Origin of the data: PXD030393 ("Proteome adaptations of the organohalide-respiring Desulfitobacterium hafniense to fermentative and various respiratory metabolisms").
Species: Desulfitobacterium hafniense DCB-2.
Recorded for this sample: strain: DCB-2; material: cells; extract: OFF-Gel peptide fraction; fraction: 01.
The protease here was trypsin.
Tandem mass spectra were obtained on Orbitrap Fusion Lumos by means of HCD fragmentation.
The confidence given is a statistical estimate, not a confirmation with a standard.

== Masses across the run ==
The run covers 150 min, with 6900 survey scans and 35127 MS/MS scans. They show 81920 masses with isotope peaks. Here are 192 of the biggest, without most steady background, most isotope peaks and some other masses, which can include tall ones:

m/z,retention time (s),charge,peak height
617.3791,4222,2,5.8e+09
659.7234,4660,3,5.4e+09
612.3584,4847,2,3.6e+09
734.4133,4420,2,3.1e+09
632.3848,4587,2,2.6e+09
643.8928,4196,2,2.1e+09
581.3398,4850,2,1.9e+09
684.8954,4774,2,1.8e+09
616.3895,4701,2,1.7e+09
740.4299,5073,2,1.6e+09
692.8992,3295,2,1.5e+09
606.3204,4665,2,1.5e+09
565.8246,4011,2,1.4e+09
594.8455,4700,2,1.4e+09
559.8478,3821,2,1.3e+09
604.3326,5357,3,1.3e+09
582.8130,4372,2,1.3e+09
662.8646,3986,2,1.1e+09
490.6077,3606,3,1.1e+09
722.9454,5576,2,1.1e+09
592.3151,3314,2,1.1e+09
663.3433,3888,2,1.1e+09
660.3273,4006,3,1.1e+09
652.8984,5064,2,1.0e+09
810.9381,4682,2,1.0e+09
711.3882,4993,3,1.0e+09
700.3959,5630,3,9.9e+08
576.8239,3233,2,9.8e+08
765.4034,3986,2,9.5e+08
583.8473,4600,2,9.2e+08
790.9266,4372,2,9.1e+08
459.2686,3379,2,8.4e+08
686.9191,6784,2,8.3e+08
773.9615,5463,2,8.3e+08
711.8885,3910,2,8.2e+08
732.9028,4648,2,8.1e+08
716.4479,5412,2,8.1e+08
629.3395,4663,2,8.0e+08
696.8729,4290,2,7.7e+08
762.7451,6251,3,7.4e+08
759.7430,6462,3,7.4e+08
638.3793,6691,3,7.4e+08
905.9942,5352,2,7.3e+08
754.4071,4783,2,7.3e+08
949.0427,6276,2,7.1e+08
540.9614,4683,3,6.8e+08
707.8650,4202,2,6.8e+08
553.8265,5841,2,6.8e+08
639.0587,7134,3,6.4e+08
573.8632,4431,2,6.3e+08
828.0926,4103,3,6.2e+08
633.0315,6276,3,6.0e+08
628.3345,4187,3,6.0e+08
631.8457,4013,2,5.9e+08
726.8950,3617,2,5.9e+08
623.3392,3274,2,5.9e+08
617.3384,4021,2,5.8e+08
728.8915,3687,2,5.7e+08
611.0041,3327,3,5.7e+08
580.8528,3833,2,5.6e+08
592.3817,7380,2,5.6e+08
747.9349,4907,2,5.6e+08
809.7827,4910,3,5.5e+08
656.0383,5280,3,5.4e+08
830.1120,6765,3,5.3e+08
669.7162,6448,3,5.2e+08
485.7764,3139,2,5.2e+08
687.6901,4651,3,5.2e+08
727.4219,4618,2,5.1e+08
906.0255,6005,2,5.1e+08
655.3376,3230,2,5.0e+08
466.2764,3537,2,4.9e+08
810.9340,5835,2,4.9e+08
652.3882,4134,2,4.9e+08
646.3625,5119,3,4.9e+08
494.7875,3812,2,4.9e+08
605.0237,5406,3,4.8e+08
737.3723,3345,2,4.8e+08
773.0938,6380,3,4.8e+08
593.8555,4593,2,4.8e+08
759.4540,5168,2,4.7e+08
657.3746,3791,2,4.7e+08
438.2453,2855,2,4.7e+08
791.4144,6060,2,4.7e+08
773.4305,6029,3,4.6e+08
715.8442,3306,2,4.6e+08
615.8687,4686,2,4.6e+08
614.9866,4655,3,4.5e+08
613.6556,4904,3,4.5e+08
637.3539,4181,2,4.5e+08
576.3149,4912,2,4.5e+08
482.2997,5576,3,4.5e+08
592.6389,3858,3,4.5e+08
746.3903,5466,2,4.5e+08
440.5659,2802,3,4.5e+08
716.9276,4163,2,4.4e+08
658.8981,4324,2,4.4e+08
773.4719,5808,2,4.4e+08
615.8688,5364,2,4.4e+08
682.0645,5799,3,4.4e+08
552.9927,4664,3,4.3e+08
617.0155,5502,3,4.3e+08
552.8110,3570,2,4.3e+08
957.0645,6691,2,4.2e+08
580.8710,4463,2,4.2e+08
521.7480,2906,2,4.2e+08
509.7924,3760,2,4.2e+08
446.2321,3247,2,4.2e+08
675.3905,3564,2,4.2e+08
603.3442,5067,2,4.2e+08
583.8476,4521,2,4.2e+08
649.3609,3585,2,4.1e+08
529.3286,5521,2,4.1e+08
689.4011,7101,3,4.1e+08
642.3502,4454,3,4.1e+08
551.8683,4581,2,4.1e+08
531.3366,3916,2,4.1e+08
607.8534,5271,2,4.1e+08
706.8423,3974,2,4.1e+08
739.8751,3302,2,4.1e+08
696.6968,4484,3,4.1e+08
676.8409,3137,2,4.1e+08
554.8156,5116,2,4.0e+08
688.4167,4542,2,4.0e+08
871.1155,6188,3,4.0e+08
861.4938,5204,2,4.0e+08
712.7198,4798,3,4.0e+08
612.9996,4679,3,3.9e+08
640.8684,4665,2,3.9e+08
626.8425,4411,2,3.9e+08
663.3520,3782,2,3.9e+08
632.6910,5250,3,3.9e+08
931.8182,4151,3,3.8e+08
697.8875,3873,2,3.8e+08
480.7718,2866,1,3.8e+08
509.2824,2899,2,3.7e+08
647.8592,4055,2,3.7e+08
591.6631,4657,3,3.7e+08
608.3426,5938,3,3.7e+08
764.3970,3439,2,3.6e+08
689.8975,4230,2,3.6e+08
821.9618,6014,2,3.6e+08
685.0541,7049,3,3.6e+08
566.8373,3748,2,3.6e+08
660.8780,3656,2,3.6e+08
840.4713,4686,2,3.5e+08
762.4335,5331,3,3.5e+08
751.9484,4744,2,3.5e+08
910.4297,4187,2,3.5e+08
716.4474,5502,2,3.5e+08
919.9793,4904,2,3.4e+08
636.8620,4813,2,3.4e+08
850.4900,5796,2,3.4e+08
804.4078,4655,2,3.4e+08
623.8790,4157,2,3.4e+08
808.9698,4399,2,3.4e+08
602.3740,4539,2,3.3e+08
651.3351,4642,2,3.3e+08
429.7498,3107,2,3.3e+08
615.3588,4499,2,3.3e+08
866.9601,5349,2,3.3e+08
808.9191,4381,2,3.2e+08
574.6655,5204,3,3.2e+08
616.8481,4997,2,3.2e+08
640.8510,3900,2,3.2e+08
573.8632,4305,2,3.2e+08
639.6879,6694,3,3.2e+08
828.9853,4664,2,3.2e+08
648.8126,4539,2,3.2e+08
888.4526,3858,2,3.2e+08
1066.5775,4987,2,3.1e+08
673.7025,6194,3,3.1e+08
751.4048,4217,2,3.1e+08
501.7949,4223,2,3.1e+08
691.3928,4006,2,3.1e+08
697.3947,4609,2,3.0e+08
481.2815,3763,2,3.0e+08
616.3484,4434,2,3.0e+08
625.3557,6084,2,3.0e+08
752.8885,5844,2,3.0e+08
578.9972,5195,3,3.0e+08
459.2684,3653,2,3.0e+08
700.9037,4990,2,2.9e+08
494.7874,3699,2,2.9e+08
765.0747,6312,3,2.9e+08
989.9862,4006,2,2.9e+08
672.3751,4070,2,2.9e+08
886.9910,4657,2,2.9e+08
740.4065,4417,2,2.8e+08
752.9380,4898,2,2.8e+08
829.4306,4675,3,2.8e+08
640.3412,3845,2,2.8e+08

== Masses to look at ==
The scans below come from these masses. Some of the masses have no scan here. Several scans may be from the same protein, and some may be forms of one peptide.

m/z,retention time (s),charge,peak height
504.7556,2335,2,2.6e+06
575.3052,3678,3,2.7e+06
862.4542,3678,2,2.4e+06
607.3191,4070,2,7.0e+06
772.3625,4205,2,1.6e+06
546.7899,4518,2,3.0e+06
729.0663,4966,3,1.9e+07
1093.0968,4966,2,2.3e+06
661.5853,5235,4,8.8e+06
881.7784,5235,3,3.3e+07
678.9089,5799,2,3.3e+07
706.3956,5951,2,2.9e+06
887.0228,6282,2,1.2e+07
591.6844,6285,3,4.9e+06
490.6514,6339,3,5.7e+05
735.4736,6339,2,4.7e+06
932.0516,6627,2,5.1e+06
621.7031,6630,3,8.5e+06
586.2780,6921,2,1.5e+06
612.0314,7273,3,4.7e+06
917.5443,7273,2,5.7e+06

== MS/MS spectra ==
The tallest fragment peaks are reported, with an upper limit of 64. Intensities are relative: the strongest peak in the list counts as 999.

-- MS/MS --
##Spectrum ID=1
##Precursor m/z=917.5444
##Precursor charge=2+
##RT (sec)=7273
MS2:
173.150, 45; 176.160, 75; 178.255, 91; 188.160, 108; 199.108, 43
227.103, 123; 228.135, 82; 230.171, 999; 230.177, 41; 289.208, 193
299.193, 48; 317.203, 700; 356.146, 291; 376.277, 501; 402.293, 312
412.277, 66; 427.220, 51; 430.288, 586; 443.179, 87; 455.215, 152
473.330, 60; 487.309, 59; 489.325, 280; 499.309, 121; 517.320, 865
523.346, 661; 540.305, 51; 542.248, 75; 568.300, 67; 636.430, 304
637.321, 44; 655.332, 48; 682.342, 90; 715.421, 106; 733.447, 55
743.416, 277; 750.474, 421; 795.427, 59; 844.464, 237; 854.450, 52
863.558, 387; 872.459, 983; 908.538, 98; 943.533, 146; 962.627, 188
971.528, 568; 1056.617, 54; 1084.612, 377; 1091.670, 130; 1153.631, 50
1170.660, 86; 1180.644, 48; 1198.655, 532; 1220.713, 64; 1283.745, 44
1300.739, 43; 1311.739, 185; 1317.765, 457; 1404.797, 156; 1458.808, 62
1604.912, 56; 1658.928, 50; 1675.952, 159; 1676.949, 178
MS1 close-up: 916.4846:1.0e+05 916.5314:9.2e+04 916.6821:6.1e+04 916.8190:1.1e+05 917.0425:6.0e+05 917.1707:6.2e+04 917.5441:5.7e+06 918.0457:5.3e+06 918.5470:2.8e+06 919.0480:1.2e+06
Matched peaks: 199.108 (internal-PE-28), 227.103 (internal-PE), 228.135 (internal-LN), 230.171 (intact tag), 289.208 (a1), 317.203 (b1), 356.146 (internal-PEE), 376.277 (y1), 402.293 (a2), 412.277 (b2-18), 427.220 (internal-LSPE), 430.288 (b2), 443.179 (internal-SPEE), 455.215 (internal-PEEV), 489.325 (a3), 499.309 (b3-18), 517.320 (b3), 523.346 (y2), 568.300 (internal-PEEVL), 636.430 (y3), 682.342 (internal-PEEVLN), 715.421 (a5), 733.447 (y4-17), 743.416 (b5), 750.474 (y4), 844.464 (a6), 854.450 (b6-18), 863.558 (y5), 872.459 (b6), 908.538 (precursor-18^2), 943.533 (a7), 962.627 (y6), 971.528 (b7), 1056.617 (a8), 1084.612 (b8), 1091.670 (y7), 1170.660 (a9), 1180.644 (b9-18), 1198.655 (b9), 1220.713 (y8), 1283.745 (a10), 1300.739 (y9-17), 1311.739 (b10), 1317.765 (y9), 1404.797 (y10), 1458.808 (b11)
Proposed peptide: [TMT6plex]-SLSPEEVLNIFK[TMT6plex] - very strong
Protein: Orotate phosphoribosyltransferase (pyrE, B8FT06)

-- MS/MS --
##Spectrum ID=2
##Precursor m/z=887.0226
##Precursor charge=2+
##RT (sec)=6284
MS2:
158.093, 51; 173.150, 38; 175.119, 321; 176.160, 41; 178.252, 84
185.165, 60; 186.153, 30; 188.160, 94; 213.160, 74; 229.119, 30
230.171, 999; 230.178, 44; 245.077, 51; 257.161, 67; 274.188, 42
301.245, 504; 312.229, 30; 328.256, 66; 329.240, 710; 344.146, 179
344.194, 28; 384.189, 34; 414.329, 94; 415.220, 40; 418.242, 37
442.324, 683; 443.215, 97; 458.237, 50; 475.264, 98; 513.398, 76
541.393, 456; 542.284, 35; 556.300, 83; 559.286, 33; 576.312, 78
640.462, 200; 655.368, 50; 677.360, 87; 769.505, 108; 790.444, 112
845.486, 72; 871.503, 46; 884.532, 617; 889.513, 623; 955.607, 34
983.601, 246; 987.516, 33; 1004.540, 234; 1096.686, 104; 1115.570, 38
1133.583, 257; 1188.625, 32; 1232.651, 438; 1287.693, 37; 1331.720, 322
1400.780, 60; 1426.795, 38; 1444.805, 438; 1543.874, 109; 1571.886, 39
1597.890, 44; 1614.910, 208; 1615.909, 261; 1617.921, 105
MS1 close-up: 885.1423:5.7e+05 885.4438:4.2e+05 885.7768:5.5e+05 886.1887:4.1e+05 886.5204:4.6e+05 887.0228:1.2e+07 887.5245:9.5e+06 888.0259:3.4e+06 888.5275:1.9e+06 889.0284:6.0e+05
Matched peaks: 158.093 (y1-17), 175.119 (y1), 185.165 (internal-LV-28), 213.160 (internal-LV), 229.119 (internal-VE), 230.171 (intact tag), 245.077 (internal-ED), 257.161 (y2-17), 274.188 (y2), 301.245 (a1), 312.229 (internal-LVV), 329.240 (b1), 344.146 (internal-VED), 344.194 (y3-17), 414.329 (a2), 418.242 (y4), 442.324 (b2), 443.215 (internal-VVED), 458.237 (y5-17), 475.264 (y5), 513.398 (a3), 541.393 (b3), 559.286 (y6-17), 576.312 (y6), 640.462 (b4), 677.360 (y7), 769.505 (b5), 790.444 (y8), 871.503 (y9-18), 884.532 (b6), 889.513 (y9), 955.607 (a7), 983.601 (b7), 987.516 (y10-17), 1004.540 (y10), 1096.686 (b8), 1115.570 (y11-18), 1133.583 (y11), 1232.651 (y12), 1331.720 (y13), 1426.795 (y14-18), 1444.805 (y14)
Proposed peptide: [TMT6plex]-VLVVEDVITTGGSVR - very strong
Protein: Orotate phosphoribosyltransferase (pyrE, B8FT06)

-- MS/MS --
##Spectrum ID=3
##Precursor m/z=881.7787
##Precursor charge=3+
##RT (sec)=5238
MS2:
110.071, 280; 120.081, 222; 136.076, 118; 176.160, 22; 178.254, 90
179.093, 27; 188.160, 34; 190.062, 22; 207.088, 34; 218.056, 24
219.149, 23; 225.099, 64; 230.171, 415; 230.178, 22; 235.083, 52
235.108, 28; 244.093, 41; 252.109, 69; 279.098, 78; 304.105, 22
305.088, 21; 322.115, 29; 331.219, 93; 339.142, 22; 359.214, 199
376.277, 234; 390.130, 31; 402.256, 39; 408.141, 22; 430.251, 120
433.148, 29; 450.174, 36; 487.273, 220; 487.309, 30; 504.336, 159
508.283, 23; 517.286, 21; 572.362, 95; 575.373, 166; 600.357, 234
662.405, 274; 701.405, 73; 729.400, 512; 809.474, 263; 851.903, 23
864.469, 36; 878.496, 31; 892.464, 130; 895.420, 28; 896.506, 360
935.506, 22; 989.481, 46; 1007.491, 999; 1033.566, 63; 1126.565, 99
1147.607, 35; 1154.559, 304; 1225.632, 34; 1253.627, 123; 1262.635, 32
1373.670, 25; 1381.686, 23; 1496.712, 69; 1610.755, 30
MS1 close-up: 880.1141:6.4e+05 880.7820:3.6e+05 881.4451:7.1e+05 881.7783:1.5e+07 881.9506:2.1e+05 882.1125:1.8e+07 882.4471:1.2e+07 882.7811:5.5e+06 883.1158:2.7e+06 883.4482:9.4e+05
Matched peaks: 110.071 (Imm-H), 120.081 (Imm-F), 136.076 (Imm-Y), 207.088 (internal-HS-18), 225.099 (internal-HS), 230.171 (intact tag), 235.108 (internal-SF), 244.093 (internal-QD), 252.109 (internal-NH), 279.098 (internal-YD), 331.219 (a1), 339.142 (internal-NHS), 359.214 (b1), 376.277 (y1), 390.130 (internal-EYD-18), 402.256 (a2), 408.141 (internal-EYD), 430.251 (b2), 487.273 (b3), 487.309 (y2-17), 504.336 (y2), 508.283 (y7-18^2), 517.286 (y7^2), 572.362 (a4), 575.373 (y3), 600.357 (b4), 662.405 (y4), 701.405 (a5), 729.400 (b5), 809.474 (y5), 864.469 (a6), 878.496 (y6-18), 892.464 (b6), 896.506 (y6), 989.481 (b7-18), 1007.491 (b7), 1033.566 (y7), 1126.565 (a8), 1147.607 (y8), 1154.559 (b8), 1225.632 (a9), 1253.627 (b9), 1262.635 (y9), 1373.670 (y10-17), 1381.686 (b10), 1496.712 (b11), 1610.755 (b12)
Proposed peptide: [TMT6plex]-EAGLEYDFVQDNHSFSAQK[TMT6plex] - very strong
Protein: dTDP-4-dehydrorhamnose 3,5-epimerase (Dhaf_4471, B8FVS1)

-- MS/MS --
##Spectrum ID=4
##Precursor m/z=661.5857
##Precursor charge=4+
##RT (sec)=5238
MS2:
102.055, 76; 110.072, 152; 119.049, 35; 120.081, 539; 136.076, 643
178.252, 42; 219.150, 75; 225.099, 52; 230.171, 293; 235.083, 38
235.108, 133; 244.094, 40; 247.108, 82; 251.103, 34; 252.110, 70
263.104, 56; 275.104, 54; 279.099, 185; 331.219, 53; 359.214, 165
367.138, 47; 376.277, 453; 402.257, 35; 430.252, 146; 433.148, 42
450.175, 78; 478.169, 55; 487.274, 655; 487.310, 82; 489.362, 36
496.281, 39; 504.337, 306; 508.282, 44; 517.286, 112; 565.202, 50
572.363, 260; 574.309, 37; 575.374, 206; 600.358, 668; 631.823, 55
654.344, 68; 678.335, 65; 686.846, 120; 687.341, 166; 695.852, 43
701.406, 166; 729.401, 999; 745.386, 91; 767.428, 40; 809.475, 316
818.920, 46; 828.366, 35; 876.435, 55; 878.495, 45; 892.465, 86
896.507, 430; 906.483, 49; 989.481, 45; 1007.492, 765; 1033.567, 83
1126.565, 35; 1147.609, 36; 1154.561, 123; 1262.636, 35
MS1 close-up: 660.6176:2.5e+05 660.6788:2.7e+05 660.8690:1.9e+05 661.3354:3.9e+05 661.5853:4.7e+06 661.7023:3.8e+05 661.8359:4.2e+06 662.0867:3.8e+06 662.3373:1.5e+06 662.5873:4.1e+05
Same neutral mass as scan 3, at another charge and at about the same time. Recurring here: that scan's y2, y3, y5, y6, y7, y7^2, y8 and y9.
Matched peaks: 102.055 (Imm-E), 110.072 (Imm-H), 120.081 (Imm-F), 136.076 (Imm-Y), 225.099 (internal-HS), 230.171 (intact tag), 235.108 (internal-SF), 244.094 (internal-QD), 251.103 (internal-YD-28), 252.110 (internal-NH), 263.104 (internal-DF), 279.099 (internal-YD), 331.219 (a1), 359.214 (b1), 367.138 (internal-DNH), 376.277 (y1), 402.257 (a2), 430.252 (b2), 487.274 (b3), 487.310 (y2-17), 504.337 (y2), 508.282 (y7-18^2), 517.286 (y7^2), 572.363 (a4), 574.309 (y8^2), 575.374 (y3), 600.358 (b4), 631.823 (y9^2), 686.846 (y10-18^2), 687.341 (y10-17^2), 695.852 (y10^2), 701.406 (a5), 729.401 (b5), 745.386 (y11^2), 809.475 (y5), 818.920 (y12^2), 876.435 (y13^2), 878.495 (y6-18), 892.465 (b6), 896.507 (y6), 989.481 (b7-18), 1007.492 (b7), 1033.567 (y7), 1126.565 (a8), 1147.609 (y8), 1154.561 (b8), 1262.636 (y9)
Proposed peptide: [TMT6plex]-EAGLEYDFVQDNHSFSAQK[TMT6plex] - very strong
Protein: dTDP-4-dehydrorhamnose 3,5-epimerase (Dhaf_4471, B8FVS1)

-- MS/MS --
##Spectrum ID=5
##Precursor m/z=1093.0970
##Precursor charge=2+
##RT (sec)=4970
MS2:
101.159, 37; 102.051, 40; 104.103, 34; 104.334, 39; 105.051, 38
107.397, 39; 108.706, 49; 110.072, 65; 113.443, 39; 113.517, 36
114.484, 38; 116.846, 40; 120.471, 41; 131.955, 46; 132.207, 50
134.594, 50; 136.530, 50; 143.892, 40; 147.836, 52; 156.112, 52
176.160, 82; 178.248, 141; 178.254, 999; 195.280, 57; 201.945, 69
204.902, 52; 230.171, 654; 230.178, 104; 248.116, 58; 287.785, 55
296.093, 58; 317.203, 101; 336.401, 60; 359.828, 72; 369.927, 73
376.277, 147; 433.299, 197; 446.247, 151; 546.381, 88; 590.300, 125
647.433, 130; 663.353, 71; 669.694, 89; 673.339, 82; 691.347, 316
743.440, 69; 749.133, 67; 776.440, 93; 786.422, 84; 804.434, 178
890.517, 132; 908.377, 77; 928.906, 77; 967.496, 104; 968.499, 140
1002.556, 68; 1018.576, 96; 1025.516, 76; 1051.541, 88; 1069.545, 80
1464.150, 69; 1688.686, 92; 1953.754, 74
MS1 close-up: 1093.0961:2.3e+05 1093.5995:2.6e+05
Matched peaks: 230.171 (intact tag), 317.203 (b1), 376.277 (y1), 433.299 (y2), 446.247 (b2), 546.381 (y3), 590.300 (b4), 647.433 (y4), 663.353 (a5), 673.339 (b5-18), 691.347 (b5), 776.440 (a6), 786.422 (b6-18), 804.434 (b6), 890.517 (y7), 967.496 (b7), 1018.576 (y8)
Proposed peptide: [TMT6plex]-SESGTIYTVQAGDTLGK[TMT6plex] - very strong
Protein: Peptidoglycan-binding LysM (Dhaf_2152, B8FS48)

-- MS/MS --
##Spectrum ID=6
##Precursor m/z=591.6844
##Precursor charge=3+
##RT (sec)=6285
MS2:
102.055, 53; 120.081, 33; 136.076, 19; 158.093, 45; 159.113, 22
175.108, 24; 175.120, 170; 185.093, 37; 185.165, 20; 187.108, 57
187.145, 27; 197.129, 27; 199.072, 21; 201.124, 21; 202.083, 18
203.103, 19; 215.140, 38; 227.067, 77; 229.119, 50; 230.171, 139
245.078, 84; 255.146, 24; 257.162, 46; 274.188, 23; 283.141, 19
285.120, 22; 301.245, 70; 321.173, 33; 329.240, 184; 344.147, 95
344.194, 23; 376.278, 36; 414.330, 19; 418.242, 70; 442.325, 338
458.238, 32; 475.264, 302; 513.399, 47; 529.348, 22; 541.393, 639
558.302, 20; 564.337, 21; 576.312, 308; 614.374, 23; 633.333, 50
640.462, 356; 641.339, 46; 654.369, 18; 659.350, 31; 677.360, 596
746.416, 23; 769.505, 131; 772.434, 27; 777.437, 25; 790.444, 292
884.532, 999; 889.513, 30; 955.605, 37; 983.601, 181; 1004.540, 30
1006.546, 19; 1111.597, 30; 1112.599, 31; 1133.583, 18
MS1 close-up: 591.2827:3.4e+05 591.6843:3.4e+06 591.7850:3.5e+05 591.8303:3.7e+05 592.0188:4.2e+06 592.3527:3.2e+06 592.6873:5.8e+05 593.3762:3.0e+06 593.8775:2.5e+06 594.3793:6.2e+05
Same neutral mass as scan 2, at another charge and at about the same time. Shared peaks include that scan's y4, y5, y6, y7, y8, y9, y10 and y11.
Matched peaks: 102.055 (Imm-E), 158.093 (y1-17), 159.113 (internal-SV-28), 175.108 (internal-TT-28), 175.120 (y1), 185.093 (internal-TT-18), 187.108 (internal-SV), 187.145 (internal-IT-28), 197.129 (internal-IT-18), 201.124 (internal-VE-28), 202.083 (internal-GGS), 203.103 (internal-TT), 215.140 (internal-IT), 227.067 (internal-ED-18), 229.119 (internal-VE), 230.171 (intact tag), 245.078 (internal-ED), 257.162 (y2-17), 274.188 (y2), 301.245 (a1), 329.240 (b1), 344.147 (internal-VED), 344.194 (y3-17), 414.330 (a2), 418.242 (y4), 442.325 (b2), 458.238 (y5-17), 475.264 (y5), 513.399 (a3), 541.393 (b3), 558.302 (y6-18), 576.312 (y6), 640.462 (b4), 659.350 (y7-18), 677.360 (y7), 769.505 (b5), 772.434 (y8-18), 790.444 (y8), 884.532 (b6), 889.513 (y9), 955.605 (a7), 983.601 (b7), 1004.540 (y10), 1133.583 (y11)
Proposed peptide: [TMT6plex]-VLVVEDVITTGGSVR - very strong
Protein: Orotate phosphoribosyltransferase (pyrE, B8FT06)

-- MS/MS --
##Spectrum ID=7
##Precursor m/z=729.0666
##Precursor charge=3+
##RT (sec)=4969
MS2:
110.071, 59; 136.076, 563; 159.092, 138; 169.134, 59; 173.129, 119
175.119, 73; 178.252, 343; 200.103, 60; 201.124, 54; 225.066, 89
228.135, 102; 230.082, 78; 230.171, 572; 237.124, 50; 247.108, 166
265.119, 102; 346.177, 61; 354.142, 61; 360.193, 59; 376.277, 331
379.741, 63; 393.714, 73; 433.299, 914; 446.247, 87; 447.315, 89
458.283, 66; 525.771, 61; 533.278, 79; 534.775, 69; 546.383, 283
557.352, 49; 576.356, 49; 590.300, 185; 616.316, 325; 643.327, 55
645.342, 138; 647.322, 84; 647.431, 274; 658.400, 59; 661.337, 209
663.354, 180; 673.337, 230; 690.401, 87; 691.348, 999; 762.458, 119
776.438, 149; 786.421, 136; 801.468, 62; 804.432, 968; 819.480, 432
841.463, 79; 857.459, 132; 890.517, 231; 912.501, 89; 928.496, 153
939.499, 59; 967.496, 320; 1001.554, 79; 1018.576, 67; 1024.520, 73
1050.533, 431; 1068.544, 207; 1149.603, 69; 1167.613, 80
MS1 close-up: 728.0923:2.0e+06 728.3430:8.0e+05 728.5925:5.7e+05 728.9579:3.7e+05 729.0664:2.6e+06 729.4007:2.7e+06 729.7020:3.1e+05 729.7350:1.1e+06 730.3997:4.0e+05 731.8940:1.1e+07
The same neutral mass as scan 5, in a different charge state and at about the same time. Shared peaks include that scan's b6, b7, y1, y2, y3, y4, y7 and y8.
Matched peaks: 136.076 (Imm-Y), 173.129 (internal-TV-28), 200.103 (internal-QA), 201.124 (internal-TV), 228.135 (internal-VQ), 230.171 (intact tag), 237.124 (internal-YT-28), 247.108 (internal-YT-18), 265.119 (internal-YT), 376.277 (y1), 433.299 (y2), 446.247 (b2), 533.278 (b3), 546.383 (y3), 590.300 (b4), 647.431 (y4), 663.354 (a5), 673.337 (b5-18), 691.348 (b5), 762.458 (y5), 776.438 (a6), 786.421 (b6-18), 801.468 (y6-18), 804.432 (b6), 819.480 (y6), 890.517 (y7), 939.499 (a7), 967.496 (b7), 1001.554 (y8-17), 1018.576 (y8), 1050.533 (b8-18), 1068.544 (b8), 1149.603 (b9-18), 1167.613 (b9)
Proposed peptide: [TMT6plex]-SESGTIYTVQAGDTLGK[TMT6plex] - very strong
Protein: Peptidoglycan-binding LysM (Dhaf_2152, B8FS48)

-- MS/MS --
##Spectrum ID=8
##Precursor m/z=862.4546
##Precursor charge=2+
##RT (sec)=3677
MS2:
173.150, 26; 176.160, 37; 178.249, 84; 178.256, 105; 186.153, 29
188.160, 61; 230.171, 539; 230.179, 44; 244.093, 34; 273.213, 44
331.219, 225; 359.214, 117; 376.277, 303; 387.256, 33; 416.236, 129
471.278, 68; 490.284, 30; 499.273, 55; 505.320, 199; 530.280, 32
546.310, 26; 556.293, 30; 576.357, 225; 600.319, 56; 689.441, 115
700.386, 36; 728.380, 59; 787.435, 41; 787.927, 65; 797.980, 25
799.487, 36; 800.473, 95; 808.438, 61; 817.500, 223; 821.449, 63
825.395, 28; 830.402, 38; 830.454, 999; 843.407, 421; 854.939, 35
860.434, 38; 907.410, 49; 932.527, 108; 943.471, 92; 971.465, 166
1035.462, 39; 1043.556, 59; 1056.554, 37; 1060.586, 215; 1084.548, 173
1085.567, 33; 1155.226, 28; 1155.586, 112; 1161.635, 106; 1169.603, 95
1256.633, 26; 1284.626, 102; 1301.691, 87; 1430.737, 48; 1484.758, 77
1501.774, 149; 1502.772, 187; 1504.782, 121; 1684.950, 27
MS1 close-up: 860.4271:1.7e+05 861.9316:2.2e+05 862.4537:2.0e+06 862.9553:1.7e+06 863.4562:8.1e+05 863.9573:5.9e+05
Matched peaks: 230.171 (intact tag), 331.219 (a1), 359.214 (b1), 376.277 (y1), 416.236 (b2), 499.273 (b3-64), 505.320 (y2), 576.357 (y3), 600.319 (b4-64), 689.441 (y4), 728.380 (b5-64), 799.487 (y5-18), 800.473 (y5-17), 817.500 (y5), 830.454 (precursor-64^2), 843.407 (b6-64), 907.410 (b6), 932.527 (y6), 971.465 (b7-64), 1035.462 (b7), 1043.556 (y7-17), 1060.586 (y7), 1084.548 (b8-64), 1155.586 (b9-64), 1161.635 (y8), 1284.626 (b10-64), 1301.691 (y10-64)
Proposed peptide: [TMT6plex]-EGM[Oxidation]TQDQLAEK[TMT6plex] - very strong
Protein: Transcriptional regulator, XRE family (Dhaf_2870, B8FXH4)

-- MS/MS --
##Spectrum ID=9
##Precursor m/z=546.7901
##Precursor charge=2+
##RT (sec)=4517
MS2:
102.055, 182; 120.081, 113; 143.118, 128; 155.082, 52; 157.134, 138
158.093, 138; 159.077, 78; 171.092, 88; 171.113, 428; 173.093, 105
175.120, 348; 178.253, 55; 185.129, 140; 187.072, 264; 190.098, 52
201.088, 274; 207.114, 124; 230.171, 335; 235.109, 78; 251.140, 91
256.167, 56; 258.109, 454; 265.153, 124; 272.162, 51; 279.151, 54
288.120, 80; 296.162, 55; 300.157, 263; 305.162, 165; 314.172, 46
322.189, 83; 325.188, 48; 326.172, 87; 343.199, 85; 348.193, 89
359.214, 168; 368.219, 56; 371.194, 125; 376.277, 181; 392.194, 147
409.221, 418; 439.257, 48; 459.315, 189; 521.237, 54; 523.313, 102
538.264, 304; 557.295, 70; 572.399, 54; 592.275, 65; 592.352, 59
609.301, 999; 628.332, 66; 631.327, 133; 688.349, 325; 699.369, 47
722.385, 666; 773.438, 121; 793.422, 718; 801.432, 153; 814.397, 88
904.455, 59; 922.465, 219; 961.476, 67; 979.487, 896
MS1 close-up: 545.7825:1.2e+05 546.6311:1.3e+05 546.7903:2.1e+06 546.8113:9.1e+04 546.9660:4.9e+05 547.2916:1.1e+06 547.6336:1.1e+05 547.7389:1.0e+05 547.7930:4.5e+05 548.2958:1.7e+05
Matched peaks: 102.055 (Imm-E), 120.081 (Imm-F), 143.118 (a2), 157.134 (internal-AL-28), 158.093 (y1-17), 159.077 (internal-GE-28), 171.113 (b2), 173.093 (internal-EA-28), 175.120 (y1), 185.129 (internal-AL), 187.072 (internal-GE), 201.088 (internal-EA), 207.114 (internal-SF-28), 235.109 (internal-SF), 256.167 (internal-ALA), 258.109 (internal-GEA), 272.162 (a3), 288.120 (internal-AES), 296.162 (internal-EAL-18), 300.157 (b3), 305.162 (y2-17), 314.172 (internal-EAL), 322.189 (y2), 343.199 (a4), 371.194 (b4), 392.194 (y3-17), 409.221 (y3), 521.237 (y4-17), 538.264 (y4), 592.275 (y5-17), 609.301 (y5), 722.385 (y6), 793.422 (y7), 904.455 (y8-18), 922.465 (y8), 961.476 (y9-18), 979.487 (y9)
Proposed peptide: LGEALAESFR - very strong
Protein: Orotate phosphoribosyltransferase (pyrE, B8FT06)

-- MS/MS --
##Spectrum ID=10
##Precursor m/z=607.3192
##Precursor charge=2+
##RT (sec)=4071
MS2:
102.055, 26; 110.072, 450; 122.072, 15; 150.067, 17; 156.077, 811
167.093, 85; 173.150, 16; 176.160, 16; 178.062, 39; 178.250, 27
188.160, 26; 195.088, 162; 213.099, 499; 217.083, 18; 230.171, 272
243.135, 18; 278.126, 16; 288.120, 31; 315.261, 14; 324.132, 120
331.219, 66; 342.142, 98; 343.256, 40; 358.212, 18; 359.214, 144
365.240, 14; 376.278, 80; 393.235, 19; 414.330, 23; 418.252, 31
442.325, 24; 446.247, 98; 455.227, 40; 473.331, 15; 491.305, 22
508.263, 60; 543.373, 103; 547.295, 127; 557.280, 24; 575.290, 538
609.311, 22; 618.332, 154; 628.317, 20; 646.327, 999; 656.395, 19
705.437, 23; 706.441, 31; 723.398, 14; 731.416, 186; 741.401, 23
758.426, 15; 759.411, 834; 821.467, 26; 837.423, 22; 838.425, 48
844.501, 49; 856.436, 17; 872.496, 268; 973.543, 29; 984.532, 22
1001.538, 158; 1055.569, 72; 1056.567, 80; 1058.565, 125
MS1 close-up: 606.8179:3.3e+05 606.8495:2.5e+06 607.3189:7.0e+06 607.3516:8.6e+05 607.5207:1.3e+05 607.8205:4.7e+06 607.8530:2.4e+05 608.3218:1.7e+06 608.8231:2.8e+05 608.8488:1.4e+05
Matched peaks: 102.055 (Imm-E), 110.072 (Imm-H), 156.077 (y1), 195.088 (y2-18), 213.099 (y2), 217.083 (internal-SE), 230.171 (intact tag), 243.135 (internal-LE), 288.120 (internal-SEA), 324.132 (y3-18), 331.219 (a1), 342.142 (y3), 359.214 (b1), 418.252 (a2), 446.247 (b2), 455.227 (y4), 547.295 (a3), 557.280 (b3-18), 575.290 (b3), 618.332 (a4), 628.317 (b4-18), 646.327 (b4), 731.416 (a5), 741.401 (b5-18), 759.411 (b5), 844.501 (a6), 872.496 (b6), 973.543 (a7), 1001.538 (b7), 1058.565 (b8)
Proposed peptide: [TMT6plex]-ESEALLEGH - very strong
Protein: Orotate phosphoribosyltransferase (pyrE, B8FT06)

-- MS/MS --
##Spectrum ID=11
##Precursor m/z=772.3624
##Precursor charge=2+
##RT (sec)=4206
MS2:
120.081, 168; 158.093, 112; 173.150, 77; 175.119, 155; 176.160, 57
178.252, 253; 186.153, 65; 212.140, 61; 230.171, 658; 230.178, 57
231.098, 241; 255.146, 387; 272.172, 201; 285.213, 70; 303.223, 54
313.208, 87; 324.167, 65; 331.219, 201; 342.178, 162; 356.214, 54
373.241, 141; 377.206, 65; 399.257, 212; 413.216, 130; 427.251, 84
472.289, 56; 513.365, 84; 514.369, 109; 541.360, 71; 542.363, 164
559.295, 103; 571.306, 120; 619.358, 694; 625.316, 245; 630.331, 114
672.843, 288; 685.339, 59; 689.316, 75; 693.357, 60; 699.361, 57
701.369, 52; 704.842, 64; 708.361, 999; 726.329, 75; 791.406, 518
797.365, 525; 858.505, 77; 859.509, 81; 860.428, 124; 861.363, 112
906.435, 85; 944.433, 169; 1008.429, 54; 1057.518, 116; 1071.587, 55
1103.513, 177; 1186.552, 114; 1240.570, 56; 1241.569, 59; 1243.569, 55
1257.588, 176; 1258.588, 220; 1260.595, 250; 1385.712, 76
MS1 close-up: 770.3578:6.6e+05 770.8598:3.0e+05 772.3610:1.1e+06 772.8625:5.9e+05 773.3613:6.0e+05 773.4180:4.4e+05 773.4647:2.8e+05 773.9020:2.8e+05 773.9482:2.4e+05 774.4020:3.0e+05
Matched peaks: 120.081 (Imm-F), 158.093 (y1-17), 175.119 (y1), 230.171 (intact tag), 255.146 (y2-17), 272.172 (y2), 342.178 (y3-17), 377.206 (b1), 427.251 (b2-64), 472.289 (y4), 619.358 (y5), 689.316 (b4-64), 791.406 (y7), 861.363 (b6-64), 906.435 (y8), 1008.429 (b7-64), 1103.513 (y10-64)
Proposed peptide: [TMT6plex]-M[Oxidation]NM[Oxidation]DGDFLSPR - very strong
Protein: UPF0246 protein DSY0297 (DSY0297, Q251F6)

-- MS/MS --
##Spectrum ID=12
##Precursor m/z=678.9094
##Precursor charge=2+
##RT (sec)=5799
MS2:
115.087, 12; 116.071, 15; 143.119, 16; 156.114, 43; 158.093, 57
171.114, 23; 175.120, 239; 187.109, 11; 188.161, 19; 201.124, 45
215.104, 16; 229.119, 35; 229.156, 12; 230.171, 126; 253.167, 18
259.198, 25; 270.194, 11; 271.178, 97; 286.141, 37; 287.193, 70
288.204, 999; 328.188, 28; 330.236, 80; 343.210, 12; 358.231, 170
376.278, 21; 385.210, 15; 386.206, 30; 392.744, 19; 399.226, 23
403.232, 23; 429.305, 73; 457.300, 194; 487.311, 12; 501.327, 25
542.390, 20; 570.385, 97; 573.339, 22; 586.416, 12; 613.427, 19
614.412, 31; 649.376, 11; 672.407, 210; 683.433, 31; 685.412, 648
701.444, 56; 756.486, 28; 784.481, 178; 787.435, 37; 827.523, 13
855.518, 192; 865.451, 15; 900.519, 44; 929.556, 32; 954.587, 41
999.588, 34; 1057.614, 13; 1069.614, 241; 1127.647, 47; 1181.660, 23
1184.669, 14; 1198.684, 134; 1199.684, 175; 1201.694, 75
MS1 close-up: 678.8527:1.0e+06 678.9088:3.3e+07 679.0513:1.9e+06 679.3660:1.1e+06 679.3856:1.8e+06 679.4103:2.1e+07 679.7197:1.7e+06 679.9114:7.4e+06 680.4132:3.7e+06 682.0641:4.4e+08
Matched peaks: 143.119 (internal-AV-28), 158.093 (y1-17), 171.114 (internal-AV), 175.120 (y1), 187.109 (internal-DV-28), 201.124 (internal-LD-28), 215.104 (internal-DV), 229.119 (internal-LD), 230.171 (intact tag), 259.198 (a1), 270.194 (y2-18), 271.178 (y2-17), 286.141 (internal-DVA), 287.193 (b1), 288.204 (y2), 328.188 (internal-VLD), 330.236 (a2), 358.231 (b2), 385.210 (internal-DVAV), 386.206 (y3-17), 399.226 (internal-AVLD), 403.232 (y3), 429.305 (a3), 457.300 (b3), 542.390 (a4), 570.385 (b4), 573.339 (y5), 672.407 (y6), 685.412 (b5), 756.486 (a6), 784.481 (b6), 787.435 (y7), 827.523 (a7), 855.518 (b7), 900.519 (y8), 954.587 (b8), 999.588 (y9), 1069.614 (b9)
Proposed peptide: [TMT6plex]-GAVLDVAVDLR - very strong
Protein: dTDP-4-dehydrorhamnose 3,5-epimerase (Dhaf_4471, B8FVS1)

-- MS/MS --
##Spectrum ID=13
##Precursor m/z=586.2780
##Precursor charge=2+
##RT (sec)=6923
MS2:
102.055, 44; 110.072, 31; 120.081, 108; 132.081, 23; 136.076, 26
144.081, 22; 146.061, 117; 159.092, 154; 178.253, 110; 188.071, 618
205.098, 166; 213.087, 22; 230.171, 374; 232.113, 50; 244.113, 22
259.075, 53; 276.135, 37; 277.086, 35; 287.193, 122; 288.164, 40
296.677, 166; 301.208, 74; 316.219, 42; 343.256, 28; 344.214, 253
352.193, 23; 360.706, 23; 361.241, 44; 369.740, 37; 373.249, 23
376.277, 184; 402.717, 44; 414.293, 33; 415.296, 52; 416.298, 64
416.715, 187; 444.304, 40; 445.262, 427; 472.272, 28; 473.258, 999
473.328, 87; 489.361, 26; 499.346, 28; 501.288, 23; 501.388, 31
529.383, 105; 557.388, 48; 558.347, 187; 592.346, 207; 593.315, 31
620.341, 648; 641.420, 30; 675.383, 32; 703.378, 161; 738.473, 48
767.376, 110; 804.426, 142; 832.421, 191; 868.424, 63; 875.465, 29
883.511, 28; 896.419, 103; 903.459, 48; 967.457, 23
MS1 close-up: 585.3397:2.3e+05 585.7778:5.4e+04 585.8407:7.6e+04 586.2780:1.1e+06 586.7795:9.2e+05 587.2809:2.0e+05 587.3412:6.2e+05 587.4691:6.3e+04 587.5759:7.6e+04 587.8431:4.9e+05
Matched peaks: 102.055 (Imm-E), 120.081 (Imm-F), 159.092 (Imm-W), 205.098 (y1), 230.171 (intact tag), 276.135 (y2), 287.193 (b1), 592.346 (a3), 620.341 (b3), 703.378 (b4-64), 767.376 (b4), 832.421 (b5-64), 868.424 (a5), 896.419 (b5), 903.459 (b6-64), 967.457 (b6)
Proposed peptide: [TMT6plex]-GWFM[Oxidation]EAW - very strong
Protein: dTDP-4-dehydrorhamnose 3,5-epimerase (Dhaf_4471, B8FVS1)

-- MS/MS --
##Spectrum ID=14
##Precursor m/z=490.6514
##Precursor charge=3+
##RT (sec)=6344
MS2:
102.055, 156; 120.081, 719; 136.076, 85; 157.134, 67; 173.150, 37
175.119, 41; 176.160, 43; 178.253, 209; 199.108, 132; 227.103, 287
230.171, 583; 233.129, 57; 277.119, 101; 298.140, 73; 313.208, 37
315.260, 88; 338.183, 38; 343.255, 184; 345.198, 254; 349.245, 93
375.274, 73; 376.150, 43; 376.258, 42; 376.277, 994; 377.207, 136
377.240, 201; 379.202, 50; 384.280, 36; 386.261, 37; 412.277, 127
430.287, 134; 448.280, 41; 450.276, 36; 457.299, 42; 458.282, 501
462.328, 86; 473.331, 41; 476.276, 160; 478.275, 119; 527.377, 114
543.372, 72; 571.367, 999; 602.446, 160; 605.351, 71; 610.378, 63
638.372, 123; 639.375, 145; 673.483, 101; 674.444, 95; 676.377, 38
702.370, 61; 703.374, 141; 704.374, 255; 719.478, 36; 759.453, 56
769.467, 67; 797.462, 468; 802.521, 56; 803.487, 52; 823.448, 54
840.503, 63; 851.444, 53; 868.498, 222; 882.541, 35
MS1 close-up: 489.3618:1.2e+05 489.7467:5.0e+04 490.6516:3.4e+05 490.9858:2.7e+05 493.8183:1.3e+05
Matched peaks: 102.055 (Imm-E), 199.108 (internal-PE-28), 227.103 (internal-PE), 230.171 (intact tag), 298.140 (internal-PEA), 345.198 (b1), 376.277 (y1), 430.287 (a2), 458.282 (b2), 543.372 (a3), 571.367 (b3), 602.446 (y3), 673.483 (y4), 769.467 (a5), 797.462 (b5), 802.521 (y5), 840.503 (a6), 868.498 (b6)
Proposed peptide: [TMT6plex]-DILPEAILK[TMT6plex] - very strong
Protein: UPF0735 ACT domain-containing protein DSY2247 (DSY2247, Q24VA6)

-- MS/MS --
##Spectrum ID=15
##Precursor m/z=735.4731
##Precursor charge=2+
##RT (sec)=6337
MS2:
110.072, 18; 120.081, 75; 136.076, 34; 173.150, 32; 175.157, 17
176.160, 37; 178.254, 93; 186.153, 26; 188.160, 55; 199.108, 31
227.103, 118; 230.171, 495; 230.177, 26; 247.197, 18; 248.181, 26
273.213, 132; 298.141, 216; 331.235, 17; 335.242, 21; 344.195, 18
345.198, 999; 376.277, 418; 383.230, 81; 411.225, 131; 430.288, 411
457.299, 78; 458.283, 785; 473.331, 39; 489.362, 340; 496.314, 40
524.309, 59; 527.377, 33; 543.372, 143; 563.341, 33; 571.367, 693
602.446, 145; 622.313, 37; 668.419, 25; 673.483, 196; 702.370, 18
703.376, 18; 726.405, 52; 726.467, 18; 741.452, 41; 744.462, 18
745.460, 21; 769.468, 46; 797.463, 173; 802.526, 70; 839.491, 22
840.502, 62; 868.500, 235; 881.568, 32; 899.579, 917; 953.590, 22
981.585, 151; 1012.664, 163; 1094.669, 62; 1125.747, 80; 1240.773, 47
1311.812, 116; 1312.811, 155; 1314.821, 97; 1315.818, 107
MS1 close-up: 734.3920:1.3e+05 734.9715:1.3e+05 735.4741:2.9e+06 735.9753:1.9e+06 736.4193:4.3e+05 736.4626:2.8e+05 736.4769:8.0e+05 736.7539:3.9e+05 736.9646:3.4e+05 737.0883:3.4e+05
Same neutral mass as scan 14, at another charge and at about the same time. Recurring here: that scan's b2, b3, b5, b6, y1, y3, y4 and y5.
Matched peaks: 199.108 (internal-PE-28), 227.103 (internal-PE), 230.171 (intact tag), 298.141 (internal-PEA), 345.198 (b1), 376.277 (y1), 411.225 (internal-LPEA), 430.288 (a2), 458.283 (b2), 489.362 (y2), 524.309 (internal-PEAIL), 543.372 (a3), 571.367 (b3), 602.446 (y3), 668.419 (b4), 673.483 (y4), 726.467 (precursor-18^2), 769.468 (a5), 797.463 (b5), 802.526 (y5), 840.502 (a6), 868.500 (b6), 881.568 (y6-18), 899.579 (y6), 953.590 (a7), 981.585 (b7), 1012.664 (y7), 1094.669 (b8), 1125.747 (y8)
Proposed peptide: [TMT6plex]-DILPEAILK[TMT6plex] - very strong
Protein: UPF0735 ACT domain-containing protein DSY2247 (DSY2247, Q24VA6)

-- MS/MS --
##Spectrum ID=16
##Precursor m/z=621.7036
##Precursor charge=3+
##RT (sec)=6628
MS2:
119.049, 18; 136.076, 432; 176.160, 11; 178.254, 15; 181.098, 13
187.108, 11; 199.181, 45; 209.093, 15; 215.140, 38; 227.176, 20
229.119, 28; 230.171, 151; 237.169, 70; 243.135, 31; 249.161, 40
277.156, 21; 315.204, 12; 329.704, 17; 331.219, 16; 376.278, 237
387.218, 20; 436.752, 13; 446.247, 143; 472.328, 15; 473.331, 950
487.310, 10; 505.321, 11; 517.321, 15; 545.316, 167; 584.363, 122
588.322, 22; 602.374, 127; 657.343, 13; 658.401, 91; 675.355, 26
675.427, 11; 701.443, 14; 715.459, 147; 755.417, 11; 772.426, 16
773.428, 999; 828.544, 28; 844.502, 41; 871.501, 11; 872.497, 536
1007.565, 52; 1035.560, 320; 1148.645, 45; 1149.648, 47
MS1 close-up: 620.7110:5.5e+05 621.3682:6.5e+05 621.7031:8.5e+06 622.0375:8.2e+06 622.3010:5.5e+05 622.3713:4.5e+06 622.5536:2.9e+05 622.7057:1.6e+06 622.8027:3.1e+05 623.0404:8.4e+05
Matched peaks: 136.076 (Imm-Y), 199.181 (internal-II-28), 215.140 (internal-IE-28), 227.176 (internal-II), 229.119 (internal-LD), 230.171 (intact tag), 237.169 (y2^2), 243.135 (internal-IE), 249.161 (internal-YI-28), 277.156 (internal-YI), 331.219 (b1), 376.278 (y1), 446.247 (b2), 473.331 (y2), 517.321 (a3), 545.316 (b3), 584.363 (y3-18), 602.374 (y3), 658.401 (b4), 715.459 (y4), 755.417 (b5-18), 773.428 (b5), 828.544 (y5), 844.502 (a6), 872.497 (b6), 1007.565 (a7), 1035.560 (b7), 1148.645 (b8), 1149.648 (b8 iso1)
Proposed peptide: [TMT6plex]-TDVLDVYIIEPK[TMT6plex] - very strong
Protein: dTDP-4-dehydrorhamnose 3,5-epimerase (Dhaf_4471, B8FVS1)

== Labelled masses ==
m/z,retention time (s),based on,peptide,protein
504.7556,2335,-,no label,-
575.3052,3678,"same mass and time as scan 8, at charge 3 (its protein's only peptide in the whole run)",[TMT6plex]-EGM[Oxidation]TQDQLAEK[TMT6plex],"Transcriptional regulator, XRE family (B8FXH4) (rests on one peptide)"
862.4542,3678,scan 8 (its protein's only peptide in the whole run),[TMT6plex]-EGM[Oxidation]TQDQLAEK[TMT6plex],"Transcriptional regulator, XRE family (B8FXH4) (rests on one peptide)"
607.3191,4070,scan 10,[TMT6plex]-ESEALLEGH,pyrE
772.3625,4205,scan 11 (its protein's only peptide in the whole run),[TMT6plex]-M[Oxidation]NM[Oxidation]DGDFLSPR,DSY0297 (rests on one peptide)
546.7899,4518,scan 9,LGEALAESFR,pyrE
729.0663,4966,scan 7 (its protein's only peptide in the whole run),[TMT6plex]-SESGTIYTVQAGDTLGK[TMT6plex],Peptidoglycan-binding LysM (B8FS48) (rests on one peptide)
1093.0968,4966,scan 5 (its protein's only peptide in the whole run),[TMT6plex]-SESGTIYTVQAGDTLGK[TMT6plex],Peptidoglycan-binding LysM (B8FS48) (rests on one peptide)
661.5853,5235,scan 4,[TMT6plex]-EAGLEYDFVQDNHSFSAQK[TMT6plex],"dTDP-4-dehydrorhamnose 3,5-epimerase (B8FVS1)"
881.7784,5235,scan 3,[TMT6plex]-EAGLEYDFVQDNHSFSAQK[TMT6plex],"dTDP-4-dehydrorhamnose 3,5-epimerase (B8FVS1)"
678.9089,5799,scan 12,[TMT6plex]-GAVLDVAVDLR,"dTDP-4-dehydrorhamnose 3,5-epimerase (B8FVS1)"
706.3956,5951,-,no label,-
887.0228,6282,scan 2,[TMT6plex]-VLVVEDVITTGGSVR,pyrE
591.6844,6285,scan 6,[TMT6plex]-VLVVEDVITTGGSVR,pyrE
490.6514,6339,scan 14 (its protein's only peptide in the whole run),[TMT6plex]-DILPEAILK[TMT6plex],DSY2247 (rests on one peptide)
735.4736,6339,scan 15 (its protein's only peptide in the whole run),[TMT6plex]-DILPEAILK[TMT6plex],DSY2247 (rests on one peptide)
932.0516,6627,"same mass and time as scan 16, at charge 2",[TMT6plex]-TDVLDVYIIEPK[TMT6plex],"dTDP-4-dehydrorhamnose 3,5-epimerase (B8FVS1)"
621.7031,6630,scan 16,[TMT6plex]-TDVLDVYIIEPK[TMT6plex],"dTDP-4-dehydrorhamnose 3,5-epimerase (B8FVS1)"
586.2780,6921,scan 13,[TMT6plex]-GWFM[Oxidation]EAW,"dTDP-4-dehydrorhamnose 3,5-epimerase (B8FVS1)"
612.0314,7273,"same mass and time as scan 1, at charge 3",[TMT6plex]-SLSPEEVLNIFK[TMT6plex],pyrE
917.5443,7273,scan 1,[TMT6plex]-SLSPEEVLNIFK[TMT6plex],pyrE

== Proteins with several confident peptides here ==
- Scans 1, 2, 6, 9 and 10: 4 peptides of Orotate phosphoribosyltransferase (pyrE, B8FT06). These scans cover residues 7-27, 55-64 and 117-131 of its 201 residues.
- Scans 3, 4, 12, 13 and 16: 4 peptides of dTDP-4-dehydrorhamnose 3,5-epimerase (Dhaf_4471, B8FVS1). These scans cover residues 6-17, 24-30, 37-55 and 79-89 of its 186 residues.